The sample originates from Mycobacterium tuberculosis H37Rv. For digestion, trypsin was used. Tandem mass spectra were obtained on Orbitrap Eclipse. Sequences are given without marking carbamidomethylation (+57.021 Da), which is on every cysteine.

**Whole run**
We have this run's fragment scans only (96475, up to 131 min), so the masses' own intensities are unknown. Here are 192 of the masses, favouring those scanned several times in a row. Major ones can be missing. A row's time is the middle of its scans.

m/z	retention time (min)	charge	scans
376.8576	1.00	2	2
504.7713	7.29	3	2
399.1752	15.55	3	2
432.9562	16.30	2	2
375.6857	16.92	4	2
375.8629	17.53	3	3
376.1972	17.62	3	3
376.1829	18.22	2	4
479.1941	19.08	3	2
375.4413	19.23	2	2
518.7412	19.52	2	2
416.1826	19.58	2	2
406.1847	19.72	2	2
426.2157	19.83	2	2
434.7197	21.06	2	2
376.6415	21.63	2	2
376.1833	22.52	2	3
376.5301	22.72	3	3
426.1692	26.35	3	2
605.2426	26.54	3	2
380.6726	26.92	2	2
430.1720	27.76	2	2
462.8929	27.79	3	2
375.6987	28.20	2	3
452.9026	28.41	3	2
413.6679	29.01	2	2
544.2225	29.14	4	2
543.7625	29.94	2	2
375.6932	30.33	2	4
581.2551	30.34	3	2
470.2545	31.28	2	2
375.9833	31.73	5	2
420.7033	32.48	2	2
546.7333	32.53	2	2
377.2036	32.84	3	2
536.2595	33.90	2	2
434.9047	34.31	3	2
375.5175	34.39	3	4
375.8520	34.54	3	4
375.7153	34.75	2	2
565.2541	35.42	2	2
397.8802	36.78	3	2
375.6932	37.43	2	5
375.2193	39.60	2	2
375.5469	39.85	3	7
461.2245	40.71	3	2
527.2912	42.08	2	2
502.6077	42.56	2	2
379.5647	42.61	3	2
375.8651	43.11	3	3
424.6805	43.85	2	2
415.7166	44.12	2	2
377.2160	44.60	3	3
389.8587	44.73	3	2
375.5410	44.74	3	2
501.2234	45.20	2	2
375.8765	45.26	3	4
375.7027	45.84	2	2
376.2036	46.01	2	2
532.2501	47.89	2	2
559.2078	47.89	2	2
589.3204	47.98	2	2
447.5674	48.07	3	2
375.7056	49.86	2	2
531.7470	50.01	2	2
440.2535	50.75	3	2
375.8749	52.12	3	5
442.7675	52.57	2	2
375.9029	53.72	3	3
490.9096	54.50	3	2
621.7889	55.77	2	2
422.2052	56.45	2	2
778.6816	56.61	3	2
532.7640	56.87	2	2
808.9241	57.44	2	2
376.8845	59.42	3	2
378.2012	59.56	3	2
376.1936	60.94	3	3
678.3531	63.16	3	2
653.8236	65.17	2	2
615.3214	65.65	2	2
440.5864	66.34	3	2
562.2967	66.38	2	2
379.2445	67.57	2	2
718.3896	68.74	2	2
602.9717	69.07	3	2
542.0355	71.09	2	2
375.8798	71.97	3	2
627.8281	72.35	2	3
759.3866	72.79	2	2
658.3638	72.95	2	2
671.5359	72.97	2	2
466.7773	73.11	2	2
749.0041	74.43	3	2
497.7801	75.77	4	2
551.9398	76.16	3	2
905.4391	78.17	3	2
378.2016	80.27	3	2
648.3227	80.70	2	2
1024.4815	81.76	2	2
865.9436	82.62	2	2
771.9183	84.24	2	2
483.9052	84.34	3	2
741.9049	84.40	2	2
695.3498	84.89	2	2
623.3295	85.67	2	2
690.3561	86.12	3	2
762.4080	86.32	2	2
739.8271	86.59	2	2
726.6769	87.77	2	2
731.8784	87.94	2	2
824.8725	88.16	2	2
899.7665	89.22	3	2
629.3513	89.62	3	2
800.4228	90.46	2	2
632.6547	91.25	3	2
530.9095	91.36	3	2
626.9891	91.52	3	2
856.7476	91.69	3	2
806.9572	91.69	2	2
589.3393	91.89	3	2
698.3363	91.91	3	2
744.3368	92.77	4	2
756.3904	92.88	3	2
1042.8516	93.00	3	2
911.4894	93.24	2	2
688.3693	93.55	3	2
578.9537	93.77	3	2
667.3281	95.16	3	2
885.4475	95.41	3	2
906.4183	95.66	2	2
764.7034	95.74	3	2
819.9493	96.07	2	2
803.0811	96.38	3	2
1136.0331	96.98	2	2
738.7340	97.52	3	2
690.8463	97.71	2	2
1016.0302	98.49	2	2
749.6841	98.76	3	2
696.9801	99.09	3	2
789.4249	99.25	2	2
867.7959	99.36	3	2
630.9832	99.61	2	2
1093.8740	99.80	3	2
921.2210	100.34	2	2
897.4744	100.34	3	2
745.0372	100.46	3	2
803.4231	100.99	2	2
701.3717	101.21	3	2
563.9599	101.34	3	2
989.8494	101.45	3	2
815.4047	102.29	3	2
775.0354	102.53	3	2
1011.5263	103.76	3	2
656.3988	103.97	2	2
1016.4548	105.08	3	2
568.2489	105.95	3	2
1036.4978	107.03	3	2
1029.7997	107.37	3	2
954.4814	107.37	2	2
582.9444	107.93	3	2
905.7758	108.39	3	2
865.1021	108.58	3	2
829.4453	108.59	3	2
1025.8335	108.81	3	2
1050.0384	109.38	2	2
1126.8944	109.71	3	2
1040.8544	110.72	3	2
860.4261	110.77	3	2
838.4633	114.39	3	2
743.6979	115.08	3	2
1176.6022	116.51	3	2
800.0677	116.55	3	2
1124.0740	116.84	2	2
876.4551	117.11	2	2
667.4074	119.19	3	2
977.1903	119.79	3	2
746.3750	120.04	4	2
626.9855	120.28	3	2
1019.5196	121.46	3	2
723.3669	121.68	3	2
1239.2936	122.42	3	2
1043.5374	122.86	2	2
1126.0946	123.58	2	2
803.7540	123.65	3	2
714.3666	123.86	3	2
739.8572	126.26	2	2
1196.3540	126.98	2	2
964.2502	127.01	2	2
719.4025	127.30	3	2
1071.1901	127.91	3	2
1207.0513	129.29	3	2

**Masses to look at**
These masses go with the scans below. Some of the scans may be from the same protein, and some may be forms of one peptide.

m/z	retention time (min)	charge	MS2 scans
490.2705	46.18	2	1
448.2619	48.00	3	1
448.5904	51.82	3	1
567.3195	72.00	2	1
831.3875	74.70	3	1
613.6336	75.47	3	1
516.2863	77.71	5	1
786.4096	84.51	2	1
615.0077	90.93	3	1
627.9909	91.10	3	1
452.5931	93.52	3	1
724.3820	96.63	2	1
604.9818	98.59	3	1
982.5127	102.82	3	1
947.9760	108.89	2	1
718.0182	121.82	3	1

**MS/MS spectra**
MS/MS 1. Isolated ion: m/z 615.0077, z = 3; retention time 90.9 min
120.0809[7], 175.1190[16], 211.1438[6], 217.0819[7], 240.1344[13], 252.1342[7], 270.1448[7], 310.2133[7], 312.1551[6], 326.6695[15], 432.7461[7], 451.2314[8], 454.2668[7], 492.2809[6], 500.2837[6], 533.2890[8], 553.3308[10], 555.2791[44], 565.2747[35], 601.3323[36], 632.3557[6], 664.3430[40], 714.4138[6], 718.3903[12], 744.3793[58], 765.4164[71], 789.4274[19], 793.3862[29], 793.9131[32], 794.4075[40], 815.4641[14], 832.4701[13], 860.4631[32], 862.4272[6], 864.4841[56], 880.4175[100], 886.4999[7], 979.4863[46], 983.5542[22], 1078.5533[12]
Best match: RVEVSFAAPATLPESLR
Posterior probability: 0.99
Interpreted peaks: 120.08: b2-NH3²⁺, 175.12: y1, 240.13: AAP internal, 252.13: PAT-H2O internal, 270.14: PAT internal, 492.28: y9²⁺, 601.33: y5, 714.41: y6, 718.39: b6, 789.43: b7, 815.46: y7, 832.47: a8, 860.46: b8, 886.50: y8, 983.55: y9
Further peaks fit a co-eluting peptide: KDPDVPLVVSEVNFER/3 at m/z 614.99, with 451.23: y3, 555.28: b5, 565.27: y4, 664.34: y5, 765.42: b7, 793.39: y6, 864.48: b8, 880.42: y7, 979.49: y8, 1078.55: y9

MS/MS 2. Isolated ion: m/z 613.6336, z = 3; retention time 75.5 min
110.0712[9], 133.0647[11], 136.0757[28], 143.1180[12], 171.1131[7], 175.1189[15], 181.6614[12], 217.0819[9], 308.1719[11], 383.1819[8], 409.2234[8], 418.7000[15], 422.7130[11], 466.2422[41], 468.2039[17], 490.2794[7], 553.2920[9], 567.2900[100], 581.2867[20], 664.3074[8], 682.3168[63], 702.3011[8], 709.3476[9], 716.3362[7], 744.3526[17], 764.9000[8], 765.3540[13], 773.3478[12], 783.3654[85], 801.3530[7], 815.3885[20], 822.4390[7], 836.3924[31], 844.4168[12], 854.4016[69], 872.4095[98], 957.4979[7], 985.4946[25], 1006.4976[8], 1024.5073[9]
Best match: VAHCIYAGLATDTGSFR
Posterior probability: 0.99
Interpreted peaks: 110.07: immonium H, 136.08: immonium Y, 143.12: a2, 171.11: b2, 175.12: y1, 217.08: TD internal, 308.17: b3, 383.18: y7-H2O²⁺, 409.22: y3, 418.70: y8-H2O²⁺, 466.24: y4, 468.20: b4, 553.29: a5, 567.29: y5, 581.29: b5, 664.31: y6-H2O, 682.32: y6, 744.35: b6, 765.35: y7-H2O, 783.37: y7, 815.39: b7, 836.39: y8-H2O, 844.42: a8, 854.40: y8, 872.41: b8, 957.50: a9, 985.49: b9, 1006.50: y10-H2O, 1024.51: y10

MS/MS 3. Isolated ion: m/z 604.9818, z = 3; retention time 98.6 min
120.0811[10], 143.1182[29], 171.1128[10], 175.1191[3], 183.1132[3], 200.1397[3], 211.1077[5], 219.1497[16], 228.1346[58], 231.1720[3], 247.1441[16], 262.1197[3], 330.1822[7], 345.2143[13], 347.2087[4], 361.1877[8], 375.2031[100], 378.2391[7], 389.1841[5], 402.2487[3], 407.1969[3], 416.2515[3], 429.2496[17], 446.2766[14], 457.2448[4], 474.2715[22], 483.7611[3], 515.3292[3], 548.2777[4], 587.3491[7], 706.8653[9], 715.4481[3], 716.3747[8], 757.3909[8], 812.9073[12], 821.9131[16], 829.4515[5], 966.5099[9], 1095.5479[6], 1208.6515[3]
Best match: AVETGFLEHLWNAPTK
Posterior probability: 0.99
Interpreted peaks: 120.08: immonium F, 143.12: a2, 171.11: b2, 345.21: y3, 416.25: y4, 483.76: y8²⁺, 548.28: y9²⁺, 706.87: y12²⁺, 716.37: y6, 757.39: y13²⁺, 812.91: y14-H2O²⁺, 821.91: y14²⁺, 829.45: y7, 966.51: y8, 1095.55: y9, 1208.65: y10

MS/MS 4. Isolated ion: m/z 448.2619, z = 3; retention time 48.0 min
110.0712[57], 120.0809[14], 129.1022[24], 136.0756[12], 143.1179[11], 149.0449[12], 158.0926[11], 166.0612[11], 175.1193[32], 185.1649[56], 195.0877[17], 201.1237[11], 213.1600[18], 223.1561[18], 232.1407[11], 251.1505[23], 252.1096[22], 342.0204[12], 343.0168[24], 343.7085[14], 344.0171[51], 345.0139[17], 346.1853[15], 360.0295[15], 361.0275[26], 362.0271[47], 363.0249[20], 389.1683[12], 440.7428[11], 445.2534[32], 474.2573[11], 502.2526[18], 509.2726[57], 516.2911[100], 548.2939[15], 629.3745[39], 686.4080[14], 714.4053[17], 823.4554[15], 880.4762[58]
Best match: LVLHGGHIAVNGR
Posterior probability: 0.99
Interpreted peaks: 110.07: immonium H, 158.09: y1-NH3, 175.12: y1, 185.16: a2, 195.09: HG internal, 213.16: b2, 223.16: LH-CO internal, 232.14: y2, 251.15: LH internal, 252.11: HGG internal, 346.19: y3, 389.17: HGGH internal, 440.74: y9²⁺, 445.25: y4, 509.27: y10²⁺, 516.29: y5, 629.37: y6, 686.41: a7, 714.41: b7, 823.46: y8, 880.48: y9

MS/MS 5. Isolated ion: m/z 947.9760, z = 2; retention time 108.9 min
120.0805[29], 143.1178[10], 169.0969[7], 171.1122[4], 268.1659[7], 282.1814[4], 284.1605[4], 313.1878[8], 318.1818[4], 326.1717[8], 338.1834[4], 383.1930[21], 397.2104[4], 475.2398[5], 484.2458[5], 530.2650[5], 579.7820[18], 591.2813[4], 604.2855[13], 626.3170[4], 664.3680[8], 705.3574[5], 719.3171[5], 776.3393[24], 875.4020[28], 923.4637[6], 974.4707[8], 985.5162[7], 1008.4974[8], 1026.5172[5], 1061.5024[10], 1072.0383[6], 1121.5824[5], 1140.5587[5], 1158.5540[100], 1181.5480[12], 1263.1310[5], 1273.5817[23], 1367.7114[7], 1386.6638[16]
Best match: LAQYTGAAFEELETAALP
Posterior probability: 0.60
Interpreted peaks: 120.08: immonium F, 282.18: y3-H2O, 313.19: b3, 705.36: b7, 923.46: b9, 1181.55: b11
Further peaks fit a co-eluting peptide: GIFPAVDPLASSSTILDPSVVGDEHYR/3 at m/z 948.15, with 171.11: b2, 318.18: b3, 338.18: y2, 475.24: y3, 604.29: y4, 875.40: y7, 974.47: y8, 1061.50: y9, 1158.55: y10, 1273.58: y11, 1386.66: y12

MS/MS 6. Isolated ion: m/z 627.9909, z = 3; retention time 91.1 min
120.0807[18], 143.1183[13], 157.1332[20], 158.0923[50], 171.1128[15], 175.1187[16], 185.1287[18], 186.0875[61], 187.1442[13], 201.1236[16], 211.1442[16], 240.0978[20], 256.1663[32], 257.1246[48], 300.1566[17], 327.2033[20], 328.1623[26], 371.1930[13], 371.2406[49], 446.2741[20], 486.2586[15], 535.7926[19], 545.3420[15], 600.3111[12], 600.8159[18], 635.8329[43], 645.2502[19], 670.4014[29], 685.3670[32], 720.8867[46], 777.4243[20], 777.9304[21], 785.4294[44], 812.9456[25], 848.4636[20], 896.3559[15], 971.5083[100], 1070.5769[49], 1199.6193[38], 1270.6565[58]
Best match: LAAGYTTTGSIDDAVASLR
Posterior probability: 0.90
Interpreted peaks: 157.13: a2, 158.09: y1-NH3, 175.12: y1, 185.13: b2, 256.17: b3, 446.27: y4, 545.34: y5
Further peaks fit a co-eluting peptide: NAAALAVAEVWDNGKPVR/3 at m/z 627.67, with 186.09: b2, 257.12: b3, 328.16: b4, 371.24: y3, 670.40: y6, 785.43: y7, 971.51: y8, 1070.58: y9, 1199.62: y10, 1270.66: y11

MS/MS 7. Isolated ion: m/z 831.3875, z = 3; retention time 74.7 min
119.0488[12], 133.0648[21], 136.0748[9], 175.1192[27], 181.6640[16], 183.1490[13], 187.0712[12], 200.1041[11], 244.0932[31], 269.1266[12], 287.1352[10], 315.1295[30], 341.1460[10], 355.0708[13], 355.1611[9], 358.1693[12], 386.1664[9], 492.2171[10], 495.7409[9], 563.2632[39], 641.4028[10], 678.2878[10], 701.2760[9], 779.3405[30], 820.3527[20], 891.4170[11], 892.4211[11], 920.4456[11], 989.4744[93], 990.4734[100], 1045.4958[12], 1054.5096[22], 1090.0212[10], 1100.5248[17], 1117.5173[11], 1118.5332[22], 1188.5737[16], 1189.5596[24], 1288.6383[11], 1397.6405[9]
Best match: ADGAAPAADHAEQVAQPLTDCLDR
Posterior probability: 0.99
Interpreted peaks: 175.12: y1, 187.07: b2, 200.10: AQ internal, 244.09: b3, 287.14: a4, 315.13: b4, 355.16: PAAD internal, 386.17: b5, 492.22: PAADH internal, 563.26: y4, 678.29: y5, 779.34: y6, 892.42: y7, 989.47: y8, 990.47: y8 M+1, 1045.50: y19-NH3²⁺, 1117.52: y9, 1188.57: y10

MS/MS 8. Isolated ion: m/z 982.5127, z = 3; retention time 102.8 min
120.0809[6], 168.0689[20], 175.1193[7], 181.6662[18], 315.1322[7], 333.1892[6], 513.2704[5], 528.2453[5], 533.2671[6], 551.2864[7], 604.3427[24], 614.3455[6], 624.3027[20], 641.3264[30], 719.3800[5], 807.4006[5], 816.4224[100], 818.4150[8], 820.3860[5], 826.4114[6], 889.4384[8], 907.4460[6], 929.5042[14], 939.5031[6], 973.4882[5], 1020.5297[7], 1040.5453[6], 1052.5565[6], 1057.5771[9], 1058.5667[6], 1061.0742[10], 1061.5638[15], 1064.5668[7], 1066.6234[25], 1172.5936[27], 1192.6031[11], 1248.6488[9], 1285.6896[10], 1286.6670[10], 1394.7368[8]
Best match: QADINVPSPPATPSTALLDQLPDTGLSAR
Posterior probability: 0.90
Interpreted peaks: 175.12: y1, 315.13: b3, 333.19: y3, 551.29: PSPPAT internal, 604.34: y6, 624.30: b6-NH3, 641.33: b6, 719.38: y7, 807.40: b8-H2O, 816.42: y8, 929.50: y9, 1040.55: y10-NH3, 1052.56: y21-NH3²⁺, 1057.58: y10, 1061.07: y21²⁺, 1172.59: y11, 1285.69: y12

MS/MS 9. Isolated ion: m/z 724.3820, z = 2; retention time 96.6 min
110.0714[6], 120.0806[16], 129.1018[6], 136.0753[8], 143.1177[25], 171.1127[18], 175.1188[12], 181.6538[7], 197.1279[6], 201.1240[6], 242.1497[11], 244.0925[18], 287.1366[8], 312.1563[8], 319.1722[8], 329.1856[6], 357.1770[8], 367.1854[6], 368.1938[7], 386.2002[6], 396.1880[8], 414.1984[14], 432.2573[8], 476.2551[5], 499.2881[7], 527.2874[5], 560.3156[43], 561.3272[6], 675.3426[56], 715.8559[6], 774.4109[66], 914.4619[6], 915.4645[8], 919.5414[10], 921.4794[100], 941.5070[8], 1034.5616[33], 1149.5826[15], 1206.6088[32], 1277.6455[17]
Best match: GLAGDLFVDGALGSR
Posterior probability: 0.99
Interpreted peaks: 120.08: immonium F, 143.12: a2, 171.11: b2, 175.12: y1, 242.15: b3, 244.09: AGD internal, 319.17: y3, 357.18: LAGD internal, 386.20: a5, 396.19: b5-H2O, 414.20: b5, 432.26: y4, 499.29: a6, 527.29: b6, 560.32: y6, 675.34: y7, 774.41: y8, 921.48: y9, 1034.56: y10, 1149.58: y11, 1206.61: y12, 1277.65: y13

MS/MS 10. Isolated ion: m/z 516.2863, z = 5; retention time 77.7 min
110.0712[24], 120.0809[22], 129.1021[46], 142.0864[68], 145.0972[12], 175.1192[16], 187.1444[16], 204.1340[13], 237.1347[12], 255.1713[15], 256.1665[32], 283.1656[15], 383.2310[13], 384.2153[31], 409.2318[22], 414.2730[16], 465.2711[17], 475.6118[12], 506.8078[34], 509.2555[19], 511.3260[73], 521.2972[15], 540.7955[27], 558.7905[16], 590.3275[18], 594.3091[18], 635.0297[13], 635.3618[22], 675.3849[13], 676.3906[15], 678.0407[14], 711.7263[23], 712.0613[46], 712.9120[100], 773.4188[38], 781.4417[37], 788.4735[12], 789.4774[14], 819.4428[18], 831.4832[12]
Best match: ATGTITEELVHPAGRPPVIVEPHR selected as M+1
Posterior probability: 0.90
Interpreted peaks: 110.07: immonium H, 145.10: a2, 175.12: y1, 409.23: y3, 475.61: y13³⁺, 521.30: y14³⁺, 635.03: y17³⁺, 635.36: y17³⁺ M+1, 678.04: y18³⁺, 711.73: y19³⁺, 712.06: y19³⁺ M+1, 712.91: y13²⁺, 781.44: y14²⁺, 831.48: y7-H2O

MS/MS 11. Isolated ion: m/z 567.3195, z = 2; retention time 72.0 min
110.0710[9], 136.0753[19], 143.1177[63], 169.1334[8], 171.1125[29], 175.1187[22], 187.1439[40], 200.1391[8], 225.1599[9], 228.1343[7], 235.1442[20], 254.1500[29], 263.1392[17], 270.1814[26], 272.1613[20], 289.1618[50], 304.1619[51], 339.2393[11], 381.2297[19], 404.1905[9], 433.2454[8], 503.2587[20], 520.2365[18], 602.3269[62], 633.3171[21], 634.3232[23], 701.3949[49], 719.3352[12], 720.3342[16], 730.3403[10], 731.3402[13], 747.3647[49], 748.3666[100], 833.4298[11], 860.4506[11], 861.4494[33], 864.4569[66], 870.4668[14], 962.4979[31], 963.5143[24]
Best match: GLVYVVVDNR
Posterior probability: 0.99
Interpreted peaks: 136.08: immonium Y, 143.12: a2, 171.11: b2, 175.12: y1, 235.14: VY-CO internal, 263.14: VY internal, 270.18: b3, 289.16: y2, 404.19: y3, 433.25: b4, 503.26: y4, 602.33: y5, 701.39: y6, 864.46: y7
Further peaks fit a co-eluting peptide: GLTINLTDER/2 at m/z 566.30, with 272.16: b3, 304.16: y2, 520.24: y4, 633.32: y5, 747.36: y6, 860.45: y7

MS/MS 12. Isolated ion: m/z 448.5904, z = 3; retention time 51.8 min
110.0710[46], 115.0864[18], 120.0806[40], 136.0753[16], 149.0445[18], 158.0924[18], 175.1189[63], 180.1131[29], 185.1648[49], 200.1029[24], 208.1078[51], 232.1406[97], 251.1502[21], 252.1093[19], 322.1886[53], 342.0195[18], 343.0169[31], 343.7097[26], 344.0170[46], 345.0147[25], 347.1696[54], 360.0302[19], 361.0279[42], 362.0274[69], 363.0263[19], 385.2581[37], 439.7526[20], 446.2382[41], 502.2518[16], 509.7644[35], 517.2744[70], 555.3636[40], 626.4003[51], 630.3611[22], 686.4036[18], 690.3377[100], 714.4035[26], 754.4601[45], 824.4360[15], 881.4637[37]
Compared with scan 4, this peptide measures about 0.99 Da heavier. The peaks in common include that scan's b7, y1 and y2. Shifted by that mass: that scan's y3 to 347.17, y4 to 446.24, y5 to 517.27, y6 to 630.36, y8 to 824.44.
Best match: LVLHGGHIAVN[Deamidated]GR
Posterior probability: 0.99
Interpreted peaks: 110.07: immonium H, 158.09: y1-NH3, 175.12: y1, 185.16: a2, 232.14: y2, 252.11: HGG internal, 322.19: HIA internal, 347.17: y3, 446.24: y4, 509.76: y10²⁺, 517.27: y5, 630.36: y6, 714.40: b7, 824.44: y8, 881.46: y9

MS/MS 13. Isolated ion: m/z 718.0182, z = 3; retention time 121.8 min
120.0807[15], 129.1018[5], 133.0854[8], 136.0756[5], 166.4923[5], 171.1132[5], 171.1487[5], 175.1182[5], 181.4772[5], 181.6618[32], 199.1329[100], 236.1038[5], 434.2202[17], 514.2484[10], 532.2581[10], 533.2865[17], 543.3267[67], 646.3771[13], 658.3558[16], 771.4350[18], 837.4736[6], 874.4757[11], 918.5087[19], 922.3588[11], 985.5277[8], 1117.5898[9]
Best match: FDADACELLAQFLDPATVR
Posterior probability: 0.90
Interpreted peaks: 120.08: immonium F, 175.12: y1, 543.33: y5, 658.36: y6, 771.44: y7, 918.51: y8, 922.36: b8, 1117.59: y10

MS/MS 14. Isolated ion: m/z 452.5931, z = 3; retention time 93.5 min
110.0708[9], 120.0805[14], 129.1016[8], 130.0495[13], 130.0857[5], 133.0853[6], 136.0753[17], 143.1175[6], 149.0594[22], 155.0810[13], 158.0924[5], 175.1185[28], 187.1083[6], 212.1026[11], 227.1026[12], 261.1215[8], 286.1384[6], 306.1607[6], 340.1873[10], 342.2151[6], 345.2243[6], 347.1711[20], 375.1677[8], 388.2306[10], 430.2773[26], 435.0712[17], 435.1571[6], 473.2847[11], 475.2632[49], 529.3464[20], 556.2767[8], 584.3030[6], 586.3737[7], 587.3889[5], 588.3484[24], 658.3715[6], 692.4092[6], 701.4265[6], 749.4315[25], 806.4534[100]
Best match: VDAVGAAALLSAAAR
Posterior probability: 0.99
Interpreted peaks: 158.09: y1-NH3, 175.12: y1, 187.11: a2, 286.14: b3, 342.22: y7-H2O²⁺, 388.23: y4, 475.26: y5, 584.30: b7, 588.35: y6, 701.43: y7

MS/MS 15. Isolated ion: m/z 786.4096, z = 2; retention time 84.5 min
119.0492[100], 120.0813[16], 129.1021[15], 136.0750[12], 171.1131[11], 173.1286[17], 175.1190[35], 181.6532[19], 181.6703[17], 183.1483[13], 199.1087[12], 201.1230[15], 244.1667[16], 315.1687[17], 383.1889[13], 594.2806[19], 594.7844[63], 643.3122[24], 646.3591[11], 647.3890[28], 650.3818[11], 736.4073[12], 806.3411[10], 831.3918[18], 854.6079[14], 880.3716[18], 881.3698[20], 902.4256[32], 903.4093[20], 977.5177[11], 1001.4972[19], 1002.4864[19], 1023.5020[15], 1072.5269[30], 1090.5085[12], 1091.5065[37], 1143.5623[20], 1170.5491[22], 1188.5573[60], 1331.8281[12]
Best match: TVNLAAVASGFGGGGHR selected as M+1
Posterior probability: 0.99
Interpreted peaks: 120.08: immonium F, 173.13: a2, 175.12: y1, 201.12: b2, 315.17: b3, 831.39: y9, 902.43: y10, 1001.50: y11, 1072.53: y12, 1143.56: y13

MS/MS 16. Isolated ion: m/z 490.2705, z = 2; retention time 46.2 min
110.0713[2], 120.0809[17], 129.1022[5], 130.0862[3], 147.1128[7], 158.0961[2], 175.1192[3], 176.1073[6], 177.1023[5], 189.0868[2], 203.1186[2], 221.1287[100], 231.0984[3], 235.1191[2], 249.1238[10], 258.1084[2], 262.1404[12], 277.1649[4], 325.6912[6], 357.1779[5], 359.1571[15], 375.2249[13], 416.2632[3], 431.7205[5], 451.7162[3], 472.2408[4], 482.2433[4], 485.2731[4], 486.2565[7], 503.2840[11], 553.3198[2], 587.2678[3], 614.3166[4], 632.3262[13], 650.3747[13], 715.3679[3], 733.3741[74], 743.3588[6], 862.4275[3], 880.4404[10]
Best match: DTLPHLQR
Posterior probability: 0.90
Interpreted peaks: 110.07: immonium H, 175.12: y1, 189.09: a2, 277.16: y4²⁺, 325.69: y5²⁺, 416.26: y3, 553.32: y4, 650.37: y5
Further peaks fit a co-eluting peptide: TFTEQLDK/2 at m/z 491.25, with 147.11: y1, 249.12: b2, 262.14: y2, 375.22: y3, 503.28: y4, 632.33: y5, 733.37: y6, 880.44: y7

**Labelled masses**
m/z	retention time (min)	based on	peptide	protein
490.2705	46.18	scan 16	DTLPHLQR	Rv2285 (or a close relative)
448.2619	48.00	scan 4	LVLHGGHIAVNGR	argG
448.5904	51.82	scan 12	LVLHGGHIAVN[Deamidated]GR	argG
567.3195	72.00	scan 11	GLVYVVVDNR	nrnA
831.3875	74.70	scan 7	ADGAAPAADHAEQVAQPLTDCLDR	Rv2102
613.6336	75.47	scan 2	VAHCIYAGLATDTGSFR	nrnA
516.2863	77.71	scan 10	ATGTITEELVHPAGRPPVIVEPHR selected as M+1	pncB1
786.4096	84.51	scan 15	TVNLAAVASGFGGGGHR selected as M+1	nrnA
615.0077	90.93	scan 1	RVEVSFAAPATLPESLR	nrnA
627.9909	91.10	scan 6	LAAGYTTTGSIDDAVASLR	nrnA
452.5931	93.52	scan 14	VDAVGAAALLSAAAR	nrnA
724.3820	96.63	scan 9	GLAGDLFVDGALGSR	Conserved protein (O53494)
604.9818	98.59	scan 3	AVETGFLEHLWNAPTK	argG
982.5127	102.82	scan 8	QADINVPSPPATPSTALLDQLPDTGLSAR	Rv2102
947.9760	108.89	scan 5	LAQYTGAAFEELETAALP (uncertain)	Rv2285, if the peptide is right
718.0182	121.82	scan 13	FDADACELLAQFLDPATVR	pncB1

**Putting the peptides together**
- Scans 1, 2, 6, 11, 14 and 15: 6 peptides of Bifunctional oligoribonuclease and PAP phosphatase NrnA (nrnA, P71615). These scans cover residues 21-35, 65-81, 170-186, 243-252 and 297-332 of its 336 residues.
- Scans 3, 4 and 12: 2 peptides of Argininosuccinate synthase (argG, P9WPW7). These scans cover residues 184-199 and 341-353 of its 398 residues.
- Scans 7 and 8: 2 peptides of Uncharacterized protein Rv2102 (Rv2102, O53500). These scans cover residues 197-220 and 225-253 of its 277 residues.
- Scans 10 and 13: 2 peptides of Nicotinate phosphoribosyltransferase pncB1 (pncB1, P9WJI9). These scans cover residues 78-96 and 372-395 of its 448 residues.